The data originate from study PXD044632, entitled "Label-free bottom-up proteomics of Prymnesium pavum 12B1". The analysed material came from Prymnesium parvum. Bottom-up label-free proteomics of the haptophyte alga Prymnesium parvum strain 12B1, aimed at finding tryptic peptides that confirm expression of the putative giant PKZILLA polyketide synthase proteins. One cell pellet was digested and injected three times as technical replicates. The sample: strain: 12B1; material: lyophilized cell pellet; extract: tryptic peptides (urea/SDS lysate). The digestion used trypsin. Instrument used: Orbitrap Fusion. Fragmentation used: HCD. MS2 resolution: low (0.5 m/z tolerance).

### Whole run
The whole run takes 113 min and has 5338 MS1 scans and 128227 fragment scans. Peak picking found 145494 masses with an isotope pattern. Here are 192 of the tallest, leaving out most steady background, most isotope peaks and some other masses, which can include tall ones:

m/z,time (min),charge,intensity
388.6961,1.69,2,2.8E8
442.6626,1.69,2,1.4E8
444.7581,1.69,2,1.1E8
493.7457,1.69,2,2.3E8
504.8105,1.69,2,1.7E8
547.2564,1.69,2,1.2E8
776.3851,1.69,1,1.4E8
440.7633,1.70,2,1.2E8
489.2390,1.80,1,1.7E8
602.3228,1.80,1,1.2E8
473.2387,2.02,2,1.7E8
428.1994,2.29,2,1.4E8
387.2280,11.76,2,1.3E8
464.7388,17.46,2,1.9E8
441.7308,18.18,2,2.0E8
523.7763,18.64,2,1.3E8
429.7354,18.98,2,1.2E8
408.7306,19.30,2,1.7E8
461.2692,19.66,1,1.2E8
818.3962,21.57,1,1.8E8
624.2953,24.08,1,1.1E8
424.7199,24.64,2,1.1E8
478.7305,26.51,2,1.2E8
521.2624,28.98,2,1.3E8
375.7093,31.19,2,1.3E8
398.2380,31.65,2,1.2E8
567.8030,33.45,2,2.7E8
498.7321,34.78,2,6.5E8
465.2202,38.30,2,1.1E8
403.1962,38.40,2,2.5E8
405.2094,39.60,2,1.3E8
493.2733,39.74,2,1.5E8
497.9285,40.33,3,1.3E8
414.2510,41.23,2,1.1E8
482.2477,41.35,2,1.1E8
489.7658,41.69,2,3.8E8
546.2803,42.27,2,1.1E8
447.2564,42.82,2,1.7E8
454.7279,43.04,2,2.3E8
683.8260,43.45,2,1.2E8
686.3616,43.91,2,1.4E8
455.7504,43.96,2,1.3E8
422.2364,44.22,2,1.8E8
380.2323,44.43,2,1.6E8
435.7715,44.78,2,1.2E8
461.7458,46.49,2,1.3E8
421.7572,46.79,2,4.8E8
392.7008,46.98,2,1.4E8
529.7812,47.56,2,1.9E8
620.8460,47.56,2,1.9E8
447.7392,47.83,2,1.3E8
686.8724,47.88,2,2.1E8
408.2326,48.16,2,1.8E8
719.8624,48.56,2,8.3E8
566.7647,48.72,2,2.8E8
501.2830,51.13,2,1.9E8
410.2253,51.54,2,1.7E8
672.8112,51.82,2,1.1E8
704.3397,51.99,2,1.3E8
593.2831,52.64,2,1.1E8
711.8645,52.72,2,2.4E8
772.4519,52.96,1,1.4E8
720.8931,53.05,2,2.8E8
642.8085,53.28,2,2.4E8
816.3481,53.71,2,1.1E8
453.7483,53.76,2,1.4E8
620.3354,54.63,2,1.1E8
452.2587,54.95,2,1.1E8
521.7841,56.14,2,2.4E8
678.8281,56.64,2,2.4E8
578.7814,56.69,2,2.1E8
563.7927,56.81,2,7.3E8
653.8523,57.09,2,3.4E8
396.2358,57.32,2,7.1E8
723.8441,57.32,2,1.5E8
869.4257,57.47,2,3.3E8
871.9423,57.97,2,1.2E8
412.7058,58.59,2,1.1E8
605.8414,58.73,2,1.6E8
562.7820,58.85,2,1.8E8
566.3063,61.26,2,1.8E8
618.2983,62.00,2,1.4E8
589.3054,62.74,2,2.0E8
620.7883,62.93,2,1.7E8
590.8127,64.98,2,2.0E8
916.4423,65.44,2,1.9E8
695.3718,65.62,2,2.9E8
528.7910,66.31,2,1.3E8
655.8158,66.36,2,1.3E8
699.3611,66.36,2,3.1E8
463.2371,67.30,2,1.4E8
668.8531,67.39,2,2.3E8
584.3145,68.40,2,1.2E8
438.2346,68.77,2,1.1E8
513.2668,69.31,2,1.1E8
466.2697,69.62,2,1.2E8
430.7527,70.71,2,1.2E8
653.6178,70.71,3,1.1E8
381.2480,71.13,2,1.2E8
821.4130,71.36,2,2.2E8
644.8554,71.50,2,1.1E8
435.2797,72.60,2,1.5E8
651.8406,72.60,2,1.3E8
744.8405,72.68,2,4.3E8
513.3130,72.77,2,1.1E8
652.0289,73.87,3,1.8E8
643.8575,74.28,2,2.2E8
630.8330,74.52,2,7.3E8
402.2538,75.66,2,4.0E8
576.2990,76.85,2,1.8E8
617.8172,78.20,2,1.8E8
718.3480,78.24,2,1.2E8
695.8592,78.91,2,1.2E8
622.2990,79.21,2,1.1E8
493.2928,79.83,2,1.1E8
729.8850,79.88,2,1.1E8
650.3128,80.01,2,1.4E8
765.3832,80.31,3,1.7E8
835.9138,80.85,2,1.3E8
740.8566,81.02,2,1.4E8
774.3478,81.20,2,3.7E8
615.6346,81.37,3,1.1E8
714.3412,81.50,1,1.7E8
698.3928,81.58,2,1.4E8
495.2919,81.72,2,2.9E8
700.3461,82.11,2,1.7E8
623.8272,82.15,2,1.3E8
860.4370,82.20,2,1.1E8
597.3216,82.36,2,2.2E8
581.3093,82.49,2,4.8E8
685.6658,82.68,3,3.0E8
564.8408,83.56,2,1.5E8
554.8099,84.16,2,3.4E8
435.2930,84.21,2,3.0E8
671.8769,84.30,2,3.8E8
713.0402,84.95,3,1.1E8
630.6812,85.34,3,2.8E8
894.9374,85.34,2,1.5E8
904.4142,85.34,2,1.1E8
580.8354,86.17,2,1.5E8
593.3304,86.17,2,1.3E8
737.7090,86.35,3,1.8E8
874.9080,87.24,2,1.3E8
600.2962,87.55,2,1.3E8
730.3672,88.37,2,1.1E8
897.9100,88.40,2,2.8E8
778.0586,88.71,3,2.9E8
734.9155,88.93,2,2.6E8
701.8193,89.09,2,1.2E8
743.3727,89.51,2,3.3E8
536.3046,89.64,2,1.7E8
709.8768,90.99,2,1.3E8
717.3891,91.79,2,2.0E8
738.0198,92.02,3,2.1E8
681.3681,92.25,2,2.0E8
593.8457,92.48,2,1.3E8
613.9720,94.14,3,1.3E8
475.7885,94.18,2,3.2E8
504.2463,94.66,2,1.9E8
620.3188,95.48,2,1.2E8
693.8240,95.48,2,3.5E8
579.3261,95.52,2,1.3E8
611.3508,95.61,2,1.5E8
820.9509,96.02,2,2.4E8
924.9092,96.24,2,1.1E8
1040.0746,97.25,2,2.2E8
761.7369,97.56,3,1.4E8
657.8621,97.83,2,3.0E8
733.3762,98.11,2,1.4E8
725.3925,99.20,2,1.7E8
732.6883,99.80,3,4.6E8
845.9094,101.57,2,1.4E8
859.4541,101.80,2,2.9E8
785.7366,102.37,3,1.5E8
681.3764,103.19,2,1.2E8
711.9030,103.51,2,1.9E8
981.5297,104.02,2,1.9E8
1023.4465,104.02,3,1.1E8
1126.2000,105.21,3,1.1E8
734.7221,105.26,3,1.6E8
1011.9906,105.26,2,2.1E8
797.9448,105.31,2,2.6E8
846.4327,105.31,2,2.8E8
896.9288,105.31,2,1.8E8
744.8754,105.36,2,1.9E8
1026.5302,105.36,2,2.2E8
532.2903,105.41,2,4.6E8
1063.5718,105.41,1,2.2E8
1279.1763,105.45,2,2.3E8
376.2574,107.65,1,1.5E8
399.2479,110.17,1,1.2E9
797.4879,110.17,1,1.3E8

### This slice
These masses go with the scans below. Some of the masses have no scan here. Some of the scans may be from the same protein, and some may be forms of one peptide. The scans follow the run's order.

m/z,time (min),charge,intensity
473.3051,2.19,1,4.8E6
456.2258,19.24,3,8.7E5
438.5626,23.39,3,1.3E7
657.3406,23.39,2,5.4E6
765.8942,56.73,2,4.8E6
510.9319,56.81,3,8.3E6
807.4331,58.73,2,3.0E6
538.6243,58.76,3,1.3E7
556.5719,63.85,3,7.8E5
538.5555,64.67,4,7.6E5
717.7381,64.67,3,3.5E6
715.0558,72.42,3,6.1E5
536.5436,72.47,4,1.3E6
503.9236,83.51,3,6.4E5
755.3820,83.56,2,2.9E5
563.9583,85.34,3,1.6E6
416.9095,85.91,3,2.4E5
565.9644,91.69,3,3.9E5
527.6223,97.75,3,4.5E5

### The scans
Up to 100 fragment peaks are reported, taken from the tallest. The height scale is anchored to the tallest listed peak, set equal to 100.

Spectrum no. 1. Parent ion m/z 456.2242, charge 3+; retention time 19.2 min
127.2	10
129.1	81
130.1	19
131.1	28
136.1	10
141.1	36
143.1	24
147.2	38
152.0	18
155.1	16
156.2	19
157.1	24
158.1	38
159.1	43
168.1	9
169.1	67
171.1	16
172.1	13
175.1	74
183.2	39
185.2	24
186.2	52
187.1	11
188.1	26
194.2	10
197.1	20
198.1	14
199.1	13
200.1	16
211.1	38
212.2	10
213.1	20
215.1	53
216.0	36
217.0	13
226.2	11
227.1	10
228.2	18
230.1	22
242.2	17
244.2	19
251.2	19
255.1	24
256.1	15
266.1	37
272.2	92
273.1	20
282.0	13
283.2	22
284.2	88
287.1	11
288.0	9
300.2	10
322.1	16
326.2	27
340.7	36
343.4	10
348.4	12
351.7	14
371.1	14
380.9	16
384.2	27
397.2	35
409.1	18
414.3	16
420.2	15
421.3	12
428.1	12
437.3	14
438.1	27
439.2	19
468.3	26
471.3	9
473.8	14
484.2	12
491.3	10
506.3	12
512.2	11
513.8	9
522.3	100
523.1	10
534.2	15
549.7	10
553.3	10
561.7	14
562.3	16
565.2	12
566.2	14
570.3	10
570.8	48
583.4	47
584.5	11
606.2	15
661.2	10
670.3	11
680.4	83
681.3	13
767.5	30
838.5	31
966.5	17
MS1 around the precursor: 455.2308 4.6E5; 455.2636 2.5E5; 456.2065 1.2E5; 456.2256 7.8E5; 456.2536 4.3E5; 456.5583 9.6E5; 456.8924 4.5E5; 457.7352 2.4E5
Matched peaks: y1 at 147.2; y2 at 284.2; y3 at 397.2; y4 at 468.3; y5 at 583.4; y6 at 680.4; y7 at 767.5; y8 at 838.5; y10 at 966.5; b2 at 186.2; b3 at 300.2; y1-H2O at 129.1; y2-H2O at 266.1; b2-NH3 at 169.1; b3-NH3 at 283.2; b6-NH3 at 512.2; a2 at 158.1; a3 at 272.2; y5+i at 584.5; y6+i at 681.3
Assignment: GQNTGAASPDALHK - very high, 99%
Protein: 1,3-beta-glucan synthase (AB1Y20_002045, A0AB34J7X6)

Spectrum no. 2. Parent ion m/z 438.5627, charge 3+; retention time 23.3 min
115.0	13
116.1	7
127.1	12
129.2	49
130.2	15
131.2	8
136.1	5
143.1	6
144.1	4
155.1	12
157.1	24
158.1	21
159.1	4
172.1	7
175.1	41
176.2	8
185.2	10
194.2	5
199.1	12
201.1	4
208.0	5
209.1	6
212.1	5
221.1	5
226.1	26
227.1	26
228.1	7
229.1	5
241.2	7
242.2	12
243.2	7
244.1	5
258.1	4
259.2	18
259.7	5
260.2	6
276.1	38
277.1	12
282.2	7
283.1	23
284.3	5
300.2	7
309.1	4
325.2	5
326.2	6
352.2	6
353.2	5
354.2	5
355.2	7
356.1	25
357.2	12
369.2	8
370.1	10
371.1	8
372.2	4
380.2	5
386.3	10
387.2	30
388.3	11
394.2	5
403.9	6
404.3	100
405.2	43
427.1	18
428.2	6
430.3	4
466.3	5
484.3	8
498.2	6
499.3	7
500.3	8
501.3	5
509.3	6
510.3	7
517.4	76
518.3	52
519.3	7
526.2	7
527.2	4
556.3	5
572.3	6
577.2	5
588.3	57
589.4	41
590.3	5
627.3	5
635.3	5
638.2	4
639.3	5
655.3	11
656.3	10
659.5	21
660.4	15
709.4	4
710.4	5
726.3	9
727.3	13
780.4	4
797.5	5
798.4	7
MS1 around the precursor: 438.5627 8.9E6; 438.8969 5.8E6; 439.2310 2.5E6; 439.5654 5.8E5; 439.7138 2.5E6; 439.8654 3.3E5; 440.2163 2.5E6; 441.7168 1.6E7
Matched peaks: y1 at 175.1; y2 at 276.1; y3 at 404.3; y4 at 517.4; y5 at 588.3; y6 at 659.5; b2 at 172.1; b3 at 300.2; b4²⁺ at 199.1; b5 at 526.2; b6 at 655.3; b7 at 726.3; b8 at 797.5; y1-H2O at 157.1; y2-H2O at 258.1; y3-NH3 at 387.2; y4-NH3 at 500.3; b2-NH3 at 155.1; b3-H2O at 282.2; b3-NH3 at 283.1; b4-NH3 at 380.2; b5-NH3 at 509.3; y2-NH3 or y4²⁺ at 259.2; y3-NH3+i at 388.3
Assignment: GNKPEEAALQTR - very high, 99%
Protein: Clathrin heavy chain linker core motif domain-containing protein (AB1Y20_005213, A0AB34J3M4)

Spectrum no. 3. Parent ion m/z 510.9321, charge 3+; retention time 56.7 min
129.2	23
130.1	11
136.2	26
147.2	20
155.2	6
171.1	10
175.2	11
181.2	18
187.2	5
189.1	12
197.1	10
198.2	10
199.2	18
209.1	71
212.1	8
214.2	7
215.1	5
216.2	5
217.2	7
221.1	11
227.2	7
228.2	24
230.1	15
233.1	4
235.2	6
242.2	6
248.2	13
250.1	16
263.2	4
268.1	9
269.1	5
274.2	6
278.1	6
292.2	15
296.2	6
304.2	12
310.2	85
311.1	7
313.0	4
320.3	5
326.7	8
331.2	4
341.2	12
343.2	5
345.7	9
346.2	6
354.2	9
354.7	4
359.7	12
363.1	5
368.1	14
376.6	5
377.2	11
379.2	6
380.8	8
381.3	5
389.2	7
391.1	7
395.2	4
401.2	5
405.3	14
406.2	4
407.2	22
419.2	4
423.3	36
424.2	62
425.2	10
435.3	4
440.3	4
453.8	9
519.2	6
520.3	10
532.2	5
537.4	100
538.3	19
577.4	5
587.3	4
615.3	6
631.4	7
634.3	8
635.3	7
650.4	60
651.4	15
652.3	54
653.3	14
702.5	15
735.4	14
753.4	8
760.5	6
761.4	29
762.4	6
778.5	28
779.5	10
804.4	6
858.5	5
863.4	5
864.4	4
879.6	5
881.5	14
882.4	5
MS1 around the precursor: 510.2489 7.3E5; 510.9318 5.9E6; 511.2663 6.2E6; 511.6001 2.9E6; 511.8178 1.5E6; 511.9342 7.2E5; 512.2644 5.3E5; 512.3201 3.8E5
Matched peaks: y1 at 147.2; y3 at 424.2; y5 at 650.4; y6 at 778.5; y7 at 879.6; y7²⁺ at 440.3; b2 at 209.1; b4 at 423.3; b6 at 652.3; b6²⁺ at 326.7; b7 at 753.4; b7²⁺ at 377.2; b8 at 881.5; y1-H2O at 129.2; y3-NH3 at 407.2; y6-NH3 at 761.4; b4-H2O at 405.3; b7-H2O at 735.4; a2 at 181.2; b3-H2O or y2-H2O at 292.2; y2 or b3 at 310.2; b5-NH3 or y4-NH3 at 520.3; y4 or b5 at 537.4; immonium Y at 136.2; b4-H2O+i at 406.2; y3+i at 425.2; y5+i at 651.4; b6+i at 653.3; y6-NH3+i at 762.4; y6+i at 779.5; b8+i at 882.4
Assignment: HATLNDTQIINYK - very high, 99%
Protein: Clathrin heavy chain linker core motif domain-containing protein (AB1Y20_005213, A0AB34J3M4)

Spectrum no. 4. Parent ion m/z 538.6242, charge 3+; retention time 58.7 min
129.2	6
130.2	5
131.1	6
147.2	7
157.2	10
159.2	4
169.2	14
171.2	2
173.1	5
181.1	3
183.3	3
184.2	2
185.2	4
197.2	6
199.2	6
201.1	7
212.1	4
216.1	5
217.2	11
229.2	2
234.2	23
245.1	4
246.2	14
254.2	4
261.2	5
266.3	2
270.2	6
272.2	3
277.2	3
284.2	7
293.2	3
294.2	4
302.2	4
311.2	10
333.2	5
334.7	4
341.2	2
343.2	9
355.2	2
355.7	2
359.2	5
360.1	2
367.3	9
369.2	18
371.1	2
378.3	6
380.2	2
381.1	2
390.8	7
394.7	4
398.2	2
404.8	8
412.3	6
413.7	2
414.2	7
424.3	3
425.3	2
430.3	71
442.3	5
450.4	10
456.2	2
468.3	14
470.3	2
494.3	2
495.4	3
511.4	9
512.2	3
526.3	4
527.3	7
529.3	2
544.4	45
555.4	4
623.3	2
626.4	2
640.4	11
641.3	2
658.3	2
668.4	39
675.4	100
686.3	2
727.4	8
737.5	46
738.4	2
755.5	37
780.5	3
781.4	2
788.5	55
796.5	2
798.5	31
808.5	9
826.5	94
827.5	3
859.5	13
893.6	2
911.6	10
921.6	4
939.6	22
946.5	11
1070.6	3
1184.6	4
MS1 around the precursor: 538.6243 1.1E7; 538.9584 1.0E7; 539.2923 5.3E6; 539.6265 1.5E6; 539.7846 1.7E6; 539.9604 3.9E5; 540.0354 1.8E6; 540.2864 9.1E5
Matched peaks: y1 at 147.2; y2 at 234.2; y3 at 333.2; y4 at 430.3; y5 at 544.4; y6 at 675.4; y7 at 788.5; y8 at 859.5; y9 at 946.5; b2 at 254.2; b3 at 367.3; b4 at 468.3; b6 at 668.4; b7 at 755.5; b7²⁺ at 378.3; b8 at 826.5; b9 at 939.6; b10 at 1070.6; b11 at 1184.6; y2-NH3 at 217.2; y4-H2O at 412.3; b4-H2O at 450.4; b7-H2O²⁺ at 369.2; b8-H2O at 808.5; b9-H2O at 921.6; a5 at 511.4; a6 at 640.4; a9 at 911.6; b8+i at 827.5
Assignment: RPITAESAIMNPVSK - very high, 99%
Protein: Clathrin heavy chain linker core motif domain-containing protein (AB1Y20_005213, A0AB34J3M4)

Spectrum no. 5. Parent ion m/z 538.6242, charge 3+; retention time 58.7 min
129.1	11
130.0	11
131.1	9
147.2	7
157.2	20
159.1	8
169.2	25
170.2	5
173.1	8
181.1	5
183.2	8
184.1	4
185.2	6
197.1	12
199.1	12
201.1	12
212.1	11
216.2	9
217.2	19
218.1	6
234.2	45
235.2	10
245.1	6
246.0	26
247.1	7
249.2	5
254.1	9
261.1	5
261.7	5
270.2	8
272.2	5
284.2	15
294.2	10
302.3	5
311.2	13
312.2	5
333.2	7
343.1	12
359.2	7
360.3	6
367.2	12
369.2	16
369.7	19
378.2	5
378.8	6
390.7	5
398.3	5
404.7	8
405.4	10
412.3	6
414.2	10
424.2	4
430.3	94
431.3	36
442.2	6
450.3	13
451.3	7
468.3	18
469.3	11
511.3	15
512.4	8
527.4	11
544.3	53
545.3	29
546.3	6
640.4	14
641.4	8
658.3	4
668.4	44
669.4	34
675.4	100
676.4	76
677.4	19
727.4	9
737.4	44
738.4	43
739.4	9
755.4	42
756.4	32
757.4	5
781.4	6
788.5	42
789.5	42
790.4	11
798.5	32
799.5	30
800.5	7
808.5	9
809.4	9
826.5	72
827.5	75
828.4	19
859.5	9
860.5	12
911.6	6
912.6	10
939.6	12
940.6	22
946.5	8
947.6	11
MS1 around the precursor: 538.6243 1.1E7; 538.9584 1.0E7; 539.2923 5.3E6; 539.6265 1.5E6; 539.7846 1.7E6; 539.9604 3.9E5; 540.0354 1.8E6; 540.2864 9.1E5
Same precursor as scan 4 and at about the same time. The peaks in common include scan 4's y2, y3, y4, y5, y6, y7, y8 and y9.
Matched peaks: y1 at 147.2; y2 at 234.2; y3 at 333.2; y4 at 430.3; y5 at 544.3; y6 at 675.4; y7 at 788.5; y8 at 859.5; y9 at 946.5; b2 at 254.1; b3 at 367.2; b4 at 468.3; b5²⁺ at 270.2; b6 at 668.4; b7 at 755.4; b7²⁺ at 378.2; b8 at 826.5; b9 at 939.6; y2-NH3 at 217.2; y4-H2O at 412.3; b4-H2O at 450.3; b7-H2O at 737.4; b8-H2O at 808.5; a5 at 511.3; a6 at 640.4; y1-H2O or a1 at 129.1; y4+i at 431.3
Assignment: RPITAESAIMNPVSK - very high, 99%
Protein: Clathrin heavy chain linker core motif domain-containing protein (AB1Y20_005213, A0AB34J3M4)

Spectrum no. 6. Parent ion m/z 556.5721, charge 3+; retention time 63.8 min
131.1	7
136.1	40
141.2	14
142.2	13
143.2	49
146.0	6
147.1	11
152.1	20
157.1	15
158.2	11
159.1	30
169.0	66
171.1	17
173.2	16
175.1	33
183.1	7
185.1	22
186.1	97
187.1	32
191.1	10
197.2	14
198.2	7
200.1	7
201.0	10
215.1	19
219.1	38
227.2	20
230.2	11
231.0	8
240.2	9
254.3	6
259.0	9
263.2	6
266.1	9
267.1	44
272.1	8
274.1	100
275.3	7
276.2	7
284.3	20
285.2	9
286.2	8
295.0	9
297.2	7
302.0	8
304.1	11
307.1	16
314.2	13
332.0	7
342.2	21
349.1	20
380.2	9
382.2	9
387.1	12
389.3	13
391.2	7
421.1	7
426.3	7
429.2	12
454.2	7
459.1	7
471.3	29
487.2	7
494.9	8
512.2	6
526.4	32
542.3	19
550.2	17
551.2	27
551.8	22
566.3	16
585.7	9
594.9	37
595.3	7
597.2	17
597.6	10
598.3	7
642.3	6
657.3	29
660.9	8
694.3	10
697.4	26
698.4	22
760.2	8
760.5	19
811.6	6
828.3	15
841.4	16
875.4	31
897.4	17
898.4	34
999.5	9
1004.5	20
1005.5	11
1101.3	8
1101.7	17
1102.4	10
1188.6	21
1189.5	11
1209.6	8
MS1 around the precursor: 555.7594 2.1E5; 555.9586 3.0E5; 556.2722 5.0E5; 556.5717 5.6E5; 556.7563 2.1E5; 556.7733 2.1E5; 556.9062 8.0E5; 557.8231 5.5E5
Matched peaks: y1 at 175.1; y2 at 274.1; y3 at 389.3; y4 at 526.4; y5 at 597.2; y6 at 760.5; y7 at 875.4; y8 at 1004.5; y9²⁺ at 551.2; y10 at 1188.6; y10²⁺ at 594.9; b2 at 186.1; b3 at 349.1; b2-NH3 at 169.0; b5-NH3 at 550.2; immonium Y at 136.1; y8+i at 1005.5; y10+i at 1189.5
Assignment: GQYMSPEDYAHDVR - very high, 99%
Protein: Bromo domain-containing protein (AB1Y20_002754, A0AB34JBA4)

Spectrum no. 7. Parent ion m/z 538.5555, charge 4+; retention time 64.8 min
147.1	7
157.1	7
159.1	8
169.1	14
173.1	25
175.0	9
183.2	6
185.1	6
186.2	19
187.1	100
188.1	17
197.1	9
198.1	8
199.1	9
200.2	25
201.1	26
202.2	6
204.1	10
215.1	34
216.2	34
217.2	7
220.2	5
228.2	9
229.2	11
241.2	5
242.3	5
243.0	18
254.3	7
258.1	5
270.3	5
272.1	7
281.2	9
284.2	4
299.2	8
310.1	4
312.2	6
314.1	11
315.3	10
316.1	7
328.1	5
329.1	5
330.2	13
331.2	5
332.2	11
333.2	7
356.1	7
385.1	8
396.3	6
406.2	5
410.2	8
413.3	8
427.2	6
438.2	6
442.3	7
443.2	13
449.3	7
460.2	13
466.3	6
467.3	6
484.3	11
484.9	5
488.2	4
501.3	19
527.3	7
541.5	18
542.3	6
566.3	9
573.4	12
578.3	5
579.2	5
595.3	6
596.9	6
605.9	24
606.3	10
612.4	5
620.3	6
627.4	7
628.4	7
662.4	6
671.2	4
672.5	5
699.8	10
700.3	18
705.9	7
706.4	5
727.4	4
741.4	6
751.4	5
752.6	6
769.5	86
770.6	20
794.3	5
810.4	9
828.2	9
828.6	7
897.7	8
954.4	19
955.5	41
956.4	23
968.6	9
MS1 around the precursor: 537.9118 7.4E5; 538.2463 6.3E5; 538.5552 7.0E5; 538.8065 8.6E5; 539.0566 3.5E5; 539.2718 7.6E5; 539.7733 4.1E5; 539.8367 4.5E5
Matched peaks: y1 at 147.1; y2 at 204.1; y3 at 332.2; y4 at 460.2; y5 at 573.4; y6 at 672.5; y7 at 769.5; y9 at 968.6; y10²⁺ at 541.5; y11²⁺ at 605.9; y13²⁺ at 705.9; b2 at 186.2; b3 at 299.2; b4 at 413.3; b5 at 484.3; b6 at 612.4; b7 at 741.4; b8 at 828.6; y2-NH3 at 187.1; y4-NH3 at 443.2; b2-NH3 at 169.1; b3-H2O at 281.2; b5-H2O at 466.3; b5-NH3 at 467.3; b6-NH3 at 595.3; b8-H2O at 810.4
Assignment: GKLNAQESIELAKPVIQQGK - very high, 99%
Protein: Clathrin heavy chain linker core motif domain-containing protein (AB1Y20_005213, A0AB34J3M4)

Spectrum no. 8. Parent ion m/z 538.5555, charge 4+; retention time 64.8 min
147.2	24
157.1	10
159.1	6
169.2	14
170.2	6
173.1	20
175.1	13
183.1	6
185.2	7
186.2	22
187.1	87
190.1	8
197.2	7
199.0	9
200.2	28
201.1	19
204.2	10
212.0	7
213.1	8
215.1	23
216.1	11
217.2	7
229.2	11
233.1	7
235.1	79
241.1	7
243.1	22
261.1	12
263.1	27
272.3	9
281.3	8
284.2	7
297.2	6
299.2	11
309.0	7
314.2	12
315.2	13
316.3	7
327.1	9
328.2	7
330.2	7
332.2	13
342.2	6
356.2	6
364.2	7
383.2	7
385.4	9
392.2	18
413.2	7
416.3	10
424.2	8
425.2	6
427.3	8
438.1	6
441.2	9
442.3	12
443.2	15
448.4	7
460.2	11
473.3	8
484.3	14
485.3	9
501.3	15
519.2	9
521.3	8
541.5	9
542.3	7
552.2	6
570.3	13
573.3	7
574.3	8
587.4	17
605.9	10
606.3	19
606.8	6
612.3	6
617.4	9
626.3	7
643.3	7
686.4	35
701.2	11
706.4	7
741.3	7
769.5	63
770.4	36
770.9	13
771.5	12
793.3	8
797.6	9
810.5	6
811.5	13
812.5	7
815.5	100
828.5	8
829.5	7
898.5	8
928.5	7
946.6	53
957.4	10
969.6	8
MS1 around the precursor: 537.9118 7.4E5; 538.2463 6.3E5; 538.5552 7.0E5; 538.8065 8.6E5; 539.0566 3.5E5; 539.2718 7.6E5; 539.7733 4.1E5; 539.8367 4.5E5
The same precursor as scan 7 and at about the same time. The peaks in common include scan 7's y1, y2, y3, y4, y5, y7, y10²⁺ and y11²⁺.
Matched peaks: y1 at 147.2; y2 at 204.2; y3 at 332.2; y4 at 460.2; y5 at 573.3; y7 at 769.5; y10²⁺ at 541.5; y11²⁺ at 605.9; b2 at 186.2; b3 at 299.2; b4 at 413.2; b5 at 484.3; b6 at 612.3; b8 at 828.5; y3-H2O at 314.2; y3-NH3 at 315.2; y4-NH3 at 443.2; b2-NH3 at 169.2; b3-H2O at 281.3; b8-H2O at 810.5; b8-NH3 at 811.5; y7²⁺ or a4 at 385.4; y4-H2O or y12³⁺ at 442.3; b8-NH3+i at 812.5
Assignment: GKLNAQESIELAKPVIQQGK - very high, 99%
Protein: Clathrin heavy chain linker core motif domain-containing protein (AB1Y20_005213, A0AB34J3M4)

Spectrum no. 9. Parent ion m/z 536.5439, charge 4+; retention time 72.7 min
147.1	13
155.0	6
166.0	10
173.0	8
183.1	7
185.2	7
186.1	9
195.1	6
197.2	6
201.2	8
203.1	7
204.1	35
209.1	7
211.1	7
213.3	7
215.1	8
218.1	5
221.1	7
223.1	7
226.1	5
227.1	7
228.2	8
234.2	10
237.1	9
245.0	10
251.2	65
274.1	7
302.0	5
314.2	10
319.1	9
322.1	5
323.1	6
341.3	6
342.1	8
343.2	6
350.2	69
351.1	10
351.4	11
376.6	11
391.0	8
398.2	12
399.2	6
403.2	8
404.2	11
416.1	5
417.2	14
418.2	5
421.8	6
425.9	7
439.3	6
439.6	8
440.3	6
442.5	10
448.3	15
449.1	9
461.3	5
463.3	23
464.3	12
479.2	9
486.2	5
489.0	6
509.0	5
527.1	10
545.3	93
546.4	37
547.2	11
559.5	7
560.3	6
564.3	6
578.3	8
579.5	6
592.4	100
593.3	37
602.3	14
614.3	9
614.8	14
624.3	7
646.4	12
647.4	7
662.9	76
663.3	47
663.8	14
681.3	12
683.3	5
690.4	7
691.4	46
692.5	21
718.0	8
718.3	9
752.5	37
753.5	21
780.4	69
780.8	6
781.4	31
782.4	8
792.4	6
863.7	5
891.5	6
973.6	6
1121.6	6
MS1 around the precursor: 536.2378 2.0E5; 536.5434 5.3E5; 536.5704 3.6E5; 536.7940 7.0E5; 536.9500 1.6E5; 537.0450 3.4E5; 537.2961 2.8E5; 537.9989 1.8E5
Matched peaks: y1 at 147.1; y2 at 204.1; y4 at 448.3; y5 at 545.3; y11³⁺ at 391.0; y12²⁺ at 614.3; y13²⁺ at 662.9; y13³⁺ at 442.5; b2 at 251.2; b3 at 350.2; b4 at 463.3; b5 at 592.4; b6 at 691.4; b9 at 973.6; y2-H2O at 186.1; b3+i at 351.1; y5+i at 546.4; b5+i at 593.3; b6+i at 692.5
Assignment: LHVIEVQPGSRPEGVPPFGK - very high, 99%
Protein: Clathrin heavy chain linker core motif domain-containing protein (AB1Y20_005213, A0AB34J3M4)

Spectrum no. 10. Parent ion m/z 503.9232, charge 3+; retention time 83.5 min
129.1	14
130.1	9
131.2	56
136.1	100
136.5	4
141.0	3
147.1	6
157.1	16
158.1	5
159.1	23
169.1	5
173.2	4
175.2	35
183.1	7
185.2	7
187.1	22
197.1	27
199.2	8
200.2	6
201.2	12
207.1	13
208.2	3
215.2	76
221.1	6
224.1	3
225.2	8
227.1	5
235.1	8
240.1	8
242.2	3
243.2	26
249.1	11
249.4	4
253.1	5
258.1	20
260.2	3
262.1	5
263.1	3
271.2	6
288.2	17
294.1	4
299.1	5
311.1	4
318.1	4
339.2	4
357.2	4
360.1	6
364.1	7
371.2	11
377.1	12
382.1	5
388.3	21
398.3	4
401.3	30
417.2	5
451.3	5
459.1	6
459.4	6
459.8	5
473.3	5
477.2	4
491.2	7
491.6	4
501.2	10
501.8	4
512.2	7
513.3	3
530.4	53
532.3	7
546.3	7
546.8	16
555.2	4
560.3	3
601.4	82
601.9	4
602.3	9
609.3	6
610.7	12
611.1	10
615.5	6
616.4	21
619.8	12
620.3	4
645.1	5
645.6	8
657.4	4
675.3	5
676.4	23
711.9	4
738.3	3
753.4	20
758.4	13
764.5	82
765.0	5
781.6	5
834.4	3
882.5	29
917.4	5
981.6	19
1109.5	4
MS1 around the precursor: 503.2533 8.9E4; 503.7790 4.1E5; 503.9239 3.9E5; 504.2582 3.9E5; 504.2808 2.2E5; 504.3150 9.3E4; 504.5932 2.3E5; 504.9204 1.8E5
Matched peaks: y1 at 175.2; y3 at 388.3; y5 at 616.4; y6 at 753.4; y6²⁺ at 377.1; y7 at 882.5; y8 at 981.6; y10²⁺ at 619.8; y11²⁺ at 676.4; y12²⁺ at 711.9; b2 at 159.1; b4 at 401.3; b4²⁺ at 201.2; y1-H2O at 157.1; y3-NH3 at 371.2; y10-H2O²⁺ at 611.1; a2 at 131.2; y4 or a5 at 501.2
Assignment: SAIEQVEHDLNVR - very high, 99%
Protein: orotate phosphoribosyltransferase (AB1Y20_019887, A0AB34JVM2)

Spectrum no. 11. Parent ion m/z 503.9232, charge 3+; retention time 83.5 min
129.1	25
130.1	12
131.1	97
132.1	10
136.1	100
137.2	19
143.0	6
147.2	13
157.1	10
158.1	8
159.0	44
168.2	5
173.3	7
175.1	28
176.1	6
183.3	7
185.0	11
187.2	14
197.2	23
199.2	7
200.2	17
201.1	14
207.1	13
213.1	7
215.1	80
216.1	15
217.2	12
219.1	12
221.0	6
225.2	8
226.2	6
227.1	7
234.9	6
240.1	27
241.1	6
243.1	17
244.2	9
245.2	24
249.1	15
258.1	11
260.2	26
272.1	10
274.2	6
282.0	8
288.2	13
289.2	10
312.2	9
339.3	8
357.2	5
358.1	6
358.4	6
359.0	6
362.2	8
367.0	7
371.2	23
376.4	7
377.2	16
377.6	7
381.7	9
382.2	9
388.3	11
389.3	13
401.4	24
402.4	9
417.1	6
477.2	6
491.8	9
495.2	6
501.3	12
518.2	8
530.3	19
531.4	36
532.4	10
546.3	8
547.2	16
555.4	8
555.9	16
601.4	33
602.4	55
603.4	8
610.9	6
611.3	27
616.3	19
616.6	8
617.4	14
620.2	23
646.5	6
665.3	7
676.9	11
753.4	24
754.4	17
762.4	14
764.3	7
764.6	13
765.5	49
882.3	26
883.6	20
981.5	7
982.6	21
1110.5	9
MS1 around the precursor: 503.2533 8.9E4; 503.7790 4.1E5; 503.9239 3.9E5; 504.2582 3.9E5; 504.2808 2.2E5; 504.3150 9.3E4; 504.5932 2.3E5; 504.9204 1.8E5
Same precursor as scan 10 and at about the same time. The peaks in common include scan 10's b2, y1, y3, y5, y6, y6²⁺, y7 and y8.
Matched peaks: y1 at 175.1; y2 at 274.2; y3 at 388.3; y4 at 501.3; y5 at 616.3; y6 at 753.4; y6²⁺ at 377.2; y7 at 882.3; y8 at 981.5; y9²⁺ at 555.4; b2 at 159.0; b3 at 272.1; y1-H2O at 157.1; y9-H2O²⁺ at 546.3; a2 at 131.1
Assignment: SAIEQVEHDLNVR - very high, 99%
Protein: orotate phosphoribosyltransferase (AB1Y20_019887, A0AB34JVM2)

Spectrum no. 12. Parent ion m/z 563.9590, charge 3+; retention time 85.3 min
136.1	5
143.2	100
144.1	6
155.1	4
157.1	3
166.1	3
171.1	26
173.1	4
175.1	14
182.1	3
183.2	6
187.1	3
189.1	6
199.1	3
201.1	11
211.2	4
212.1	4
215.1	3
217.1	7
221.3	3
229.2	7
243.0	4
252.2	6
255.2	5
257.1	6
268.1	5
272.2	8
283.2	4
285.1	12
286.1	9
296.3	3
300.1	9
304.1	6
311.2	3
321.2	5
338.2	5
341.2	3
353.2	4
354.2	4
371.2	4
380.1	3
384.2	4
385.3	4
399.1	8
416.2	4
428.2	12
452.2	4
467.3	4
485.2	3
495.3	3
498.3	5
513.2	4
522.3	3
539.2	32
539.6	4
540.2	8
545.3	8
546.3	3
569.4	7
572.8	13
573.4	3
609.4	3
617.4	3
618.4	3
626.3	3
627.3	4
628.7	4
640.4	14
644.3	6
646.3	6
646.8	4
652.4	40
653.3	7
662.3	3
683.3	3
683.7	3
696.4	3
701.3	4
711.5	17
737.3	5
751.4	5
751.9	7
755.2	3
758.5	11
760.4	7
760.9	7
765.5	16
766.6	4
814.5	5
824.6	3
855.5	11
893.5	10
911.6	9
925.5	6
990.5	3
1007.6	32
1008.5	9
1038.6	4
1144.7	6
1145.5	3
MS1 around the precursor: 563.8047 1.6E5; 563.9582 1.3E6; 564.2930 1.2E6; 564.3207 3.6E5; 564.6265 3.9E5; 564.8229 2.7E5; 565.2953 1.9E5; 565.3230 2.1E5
Matched peaks: y1 at 175.1; y2 at 338.2; y3 at 452.2; y4 at 539.2; y5 at 652.4; y6 at 765.5; y7 at 893.5; y8 at 1007.6; y9²⁺ at 572.8; y12²⁺ at 760.4; y13³⁺ at 545.3; b2 at 171.1; b3 at 300.1; b6 at 683.3; b8 at 925.5; b9 at 1038.6; b13²⁺ at 758.5; y2-NH3 at 321.2; a2 at 143.2; a3 at 272.2; immonium Y at 136.1; y5+i at 653.3; y6+i at 766.6; y8+i at 1008.5
Assignment: GLEVFHNQLLSNYR - very high, 99%
Protein: 1,3-beta-glucan synthase (AB1Y20_002045, A0AB34J7X6)

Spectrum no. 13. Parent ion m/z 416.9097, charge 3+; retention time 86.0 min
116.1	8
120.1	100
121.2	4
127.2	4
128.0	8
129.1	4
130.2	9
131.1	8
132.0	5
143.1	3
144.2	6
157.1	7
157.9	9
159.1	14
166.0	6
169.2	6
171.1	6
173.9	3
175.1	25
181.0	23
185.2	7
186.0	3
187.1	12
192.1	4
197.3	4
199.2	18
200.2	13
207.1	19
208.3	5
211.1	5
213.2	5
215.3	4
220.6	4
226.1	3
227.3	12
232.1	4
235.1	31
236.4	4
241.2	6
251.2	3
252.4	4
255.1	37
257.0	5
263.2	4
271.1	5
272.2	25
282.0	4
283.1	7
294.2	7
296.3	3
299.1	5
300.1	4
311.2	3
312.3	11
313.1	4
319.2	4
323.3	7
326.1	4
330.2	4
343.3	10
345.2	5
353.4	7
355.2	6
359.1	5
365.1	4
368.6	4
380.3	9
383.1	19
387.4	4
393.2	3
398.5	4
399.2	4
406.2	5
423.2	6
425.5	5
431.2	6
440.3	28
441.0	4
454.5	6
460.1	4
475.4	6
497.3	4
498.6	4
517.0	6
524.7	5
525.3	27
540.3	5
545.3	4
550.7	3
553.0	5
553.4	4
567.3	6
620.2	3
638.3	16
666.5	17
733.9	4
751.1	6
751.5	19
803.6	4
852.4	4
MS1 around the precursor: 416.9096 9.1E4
Matched peaks: y1 at 175.1; y2 at 312.3; y3 at 383.1; y5 at 525.3; y6 at 638.3; y7 at 751.5; y8 at 852.4; b3²⁺ at 199.2; a2 at 272.2; immonium W at 159.1
Assignment: WLPTLLAAAHR - very high, 99%
Protein: Ubiquitin-like modifier-activating enzyme ATG7 (AB1Y20_020530, A0AB34JVI4)

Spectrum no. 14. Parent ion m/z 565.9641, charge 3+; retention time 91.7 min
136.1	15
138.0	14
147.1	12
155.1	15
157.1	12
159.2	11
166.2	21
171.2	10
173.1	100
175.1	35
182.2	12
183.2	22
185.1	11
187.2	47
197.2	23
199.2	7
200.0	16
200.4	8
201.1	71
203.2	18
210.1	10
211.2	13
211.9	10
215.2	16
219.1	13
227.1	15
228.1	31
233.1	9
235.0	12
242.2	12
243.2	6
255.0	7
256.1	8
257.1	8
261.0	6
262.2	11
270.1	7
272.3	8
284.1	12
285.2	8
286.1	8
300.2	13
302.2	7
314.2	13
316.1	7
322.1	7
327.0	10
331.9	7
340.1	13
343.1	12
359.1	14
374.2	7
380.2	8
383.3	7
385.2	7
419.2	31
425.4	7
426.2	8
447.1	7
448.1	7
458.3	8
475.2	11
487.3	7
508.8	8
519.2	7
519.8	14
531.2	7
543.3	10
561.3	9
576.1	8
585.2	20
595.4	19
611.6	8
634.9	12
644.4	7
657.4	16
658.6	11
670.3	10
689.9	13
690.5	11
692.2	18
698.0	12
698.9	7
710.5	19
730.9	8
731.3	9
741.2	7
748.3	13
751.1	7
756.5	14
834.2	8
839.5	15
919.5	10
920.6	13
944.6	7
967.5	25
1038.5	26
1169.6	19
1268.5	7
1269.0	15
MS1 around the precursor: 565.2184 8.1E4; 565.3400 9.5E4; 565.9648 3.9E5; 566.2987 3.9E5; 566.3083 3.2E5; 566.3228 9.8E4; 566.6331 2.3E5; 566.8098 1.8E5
Matched peaks: y1 at 175.1; y2 at 322.1; y3 at 419.2; y5 at 710.5; y6 at 839.5; y7 at 967.5; y8 at 1038.5; y8²⁺ at 519.8; y9 at 1169.6; y9²⁺ at 585.2; y10 at 1268.5; y10²⁺ at 634.9; y12²⁺ at 748.3; b2 at 201.1; b3 at 300.2; a2 at 173.1; a3 at 272.3; immonium Y at 136.1
Assignment: SLVQVMAQEYKPFR - very high, 99%
Protein: Uncharacterized protein (AB1Y20_012038, A0AB34IQX5)

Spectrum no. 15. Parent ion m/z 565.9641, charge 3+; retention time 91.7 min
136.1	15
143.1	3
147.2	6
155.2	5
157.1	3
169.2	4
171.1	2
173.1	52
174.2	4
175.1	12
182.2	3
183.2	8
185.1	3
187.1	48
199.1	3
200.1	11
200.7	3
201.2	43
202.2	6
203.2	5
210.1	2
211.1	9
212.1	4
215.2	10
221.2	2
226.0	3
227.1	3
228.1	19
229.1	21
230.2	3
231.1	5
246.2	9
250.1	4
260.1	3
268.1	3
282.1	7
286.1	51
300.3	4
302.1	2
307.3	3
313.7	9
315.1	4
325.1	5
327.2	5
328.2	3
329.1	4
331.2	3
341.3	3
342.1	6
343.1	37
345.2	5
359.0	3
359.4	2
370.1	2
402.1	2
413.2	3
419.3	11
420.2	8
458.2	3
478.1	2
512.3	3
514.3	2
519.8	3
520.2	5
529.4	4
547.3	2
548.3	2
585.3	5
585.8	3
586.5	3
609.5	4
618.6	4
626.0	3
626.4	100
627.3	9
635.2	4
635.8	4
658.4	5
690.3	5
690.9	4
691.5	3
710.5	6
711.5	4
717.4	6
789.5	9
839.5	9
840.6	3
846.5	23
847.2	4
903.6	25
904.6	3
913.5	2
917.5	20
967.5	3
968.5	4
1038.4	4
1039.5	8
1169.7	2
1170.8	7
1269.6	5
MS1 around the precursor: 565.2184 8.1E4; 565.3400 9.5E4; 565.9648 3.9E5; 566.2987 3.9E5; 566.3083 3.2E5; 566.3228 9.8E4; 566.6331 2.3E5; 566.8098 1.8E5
The same precursor as scan 14 and at about the same time. The peaks in common include that scan's b3, y1, y3, y5, y6, y7, y8²⁺ and y9.
Matched peaks: y1 at 175.1; y3 at 419.3; y4 at 547.3; y5 at 710.5; y6 at 839.5; y7 at 967.5; y8²⁺ at 519.8; y9 at 1169.7; b2 at 201.2; b3 at 300.3; b6 at 658.4; b2-H2O at 183.2; a2 at 173.1; immonium Y at 136.1; y6+i at 840.6
Assignment: SLVQVMAQEYKPFR - very high, 99%
Protein: Uncharacterized protein (AB1Y20_012038, A0AB34IQX5)

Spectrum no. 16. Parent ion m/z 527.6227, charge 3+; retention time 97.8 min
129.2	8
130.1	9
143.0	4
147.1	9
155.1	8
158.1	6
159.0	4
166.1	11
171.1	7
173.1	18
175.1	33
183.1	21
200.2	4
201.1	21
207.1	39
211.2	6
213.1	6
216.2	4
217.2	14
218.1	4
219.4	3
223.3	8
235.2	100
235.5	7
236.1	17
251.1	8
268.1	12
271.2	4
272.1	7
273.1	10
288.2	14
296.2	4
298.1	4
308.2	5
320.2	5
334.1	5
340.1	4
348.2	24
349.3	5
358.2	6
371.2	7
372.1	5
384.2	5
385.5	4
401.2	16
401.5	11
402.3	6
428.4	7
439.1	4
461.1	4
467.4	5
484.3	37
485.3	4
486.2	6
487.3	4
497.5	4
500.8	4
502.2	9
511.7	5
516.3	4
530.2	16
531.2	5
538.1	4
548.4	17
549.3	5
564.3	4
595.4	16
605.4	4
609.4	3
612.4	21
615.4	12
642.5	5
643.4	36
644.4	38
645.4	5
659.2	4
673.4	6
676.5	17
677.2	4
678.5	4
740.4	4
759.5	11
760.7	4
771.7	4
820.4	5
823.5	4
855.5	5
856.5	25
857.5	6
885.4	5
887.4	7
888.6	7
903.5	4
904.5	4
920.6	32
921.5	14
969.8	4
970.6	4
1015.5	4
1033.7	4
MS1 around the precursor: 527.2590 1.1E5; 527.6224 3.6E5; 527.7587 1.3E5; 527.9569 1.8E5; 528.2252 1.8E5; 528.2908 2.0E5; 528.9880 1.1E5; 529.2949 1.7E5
Matched peaks: y1 at 175.1; y2 at 288.2; y3 at 401.2; y4 at 548.4; y5 at 676.5; y6 at 823.5; y7 at 920.6; b2 at 201.1; y2-NH3 at 271.2; b2-H2O at 183.1; b3-H2O at 296.2; a2 at 173.1; b5-H2O or y4-H2O at 530.2; y4+i at 549.3; y7+i at 921.5
Assignment: EAIPHIPFQM(ox)LLR - very high, 99%
Protein: pyruvate carboxylase (AB1Y20_022075, A0AB34JG84)

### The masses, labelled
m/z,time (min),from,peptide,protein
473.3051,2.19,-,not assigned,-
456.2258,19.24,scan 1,GQNTGAASPDALHK,"1,3-beta-glucan synthase (A0AB34J7X6)"
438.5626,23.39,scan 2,GNKPEEAALQTR,Clathrin heavy chain linker core motif domain-containing protein (A0AB34J3M4)
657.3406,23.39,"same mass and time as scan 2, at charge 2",GNKPEEAALQTR,Clathrin heavy chain linker core motif domain-containing protein (A0AB34J3M4)
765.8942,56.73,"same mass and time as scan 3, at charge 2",HATLNDTQIINYK,Clathrin heavy chain linker core motif domain-containing protein (A0AB34J3M4)
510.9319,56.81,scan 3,HATLNDTQIINYK,Clathrin heavy chain linker core motif domain-containing protein (A0AB34J3M4)
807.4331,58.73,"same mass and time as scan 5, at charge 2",RPITAESAIMNPVSK,Clathrin heavy chain linker core motif domain-containing protein (A0AB34J3M4)
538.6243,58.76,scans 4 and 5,RPITAESAIMNPVSK,Clathrin heavy chain linker core motif domain-containing protein (A0AB34J3M4)
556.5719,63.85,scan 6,GQYMSPEDYAHDVR,Bromo domain-containing protein (A0AB34JBA4)
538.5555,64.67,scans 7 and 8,GKLNAQESIELAKPVIQQGK,Clathrin heavy chain linker core motif domain-containing protein (A0AB34J3M4)
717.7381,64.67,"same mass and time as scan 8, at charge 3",GKLNAQESIELAKPVIQQGK,Clathrin heavy chain linker core motif domain-containing protein (A0AB34J3M4)
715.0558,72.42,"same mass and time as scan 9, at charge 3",LHVIEVQPGSRPEGVPPFGK,Clathrin heavy chain linker core motif domain-containing protein (A0AB34J3M4)
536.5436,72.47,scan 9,LHVIEVQPGSRPEGVPPFGK,Clathrin heavy chain linker core motif domain-containing protein (A0AB34J3M4)
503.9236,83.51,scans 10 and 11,SAIEQVEHDLNVR,orotate phosphoribosyltransferase (A0AB34JVM2)
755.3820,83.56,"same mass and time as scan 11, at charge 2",SAIEQVEHDLNVR,orotate phosphoribosyltransferase (A0AB34JVM2)
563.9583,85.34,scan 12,GLEVFHNQLLSNYR,"1,3-beta-glucan synthase (A0AB34J7X6)"
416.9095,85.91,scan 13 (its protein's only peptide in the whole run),WLPTLLAAAHR,Ubiquitin-like modifier-activating enzyme ATG7 (A0AB34JVI4) (rests on one peptide)
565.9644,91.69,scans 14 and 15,SLVQVMAQEYKPFR,Uncharacterized protein (A0AB34IQX5)
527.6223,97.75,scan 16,EAIPHIPFQM(ox)LLR,pyruvate carboxylase (A0AB34JG84)

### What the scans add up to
- Scans 1 and 12: 2 peptides of 1,3-beta-glucan synthase (AB1Y20_002045, A0AB34J7X6). These scans cover residues 48-61 and 229-242 of its 1881 residues.
- Scans 2, 3, 4, 5, 7, 8 and 9: 5 peptides of Clathrin heavy chain linker core motif domain-containing protein (AB1Y20_005213, A0AB34J3M4). These scans cover residues 66-80, 147-159, 232-251, 431-450 and 578-589 of its 603 residues.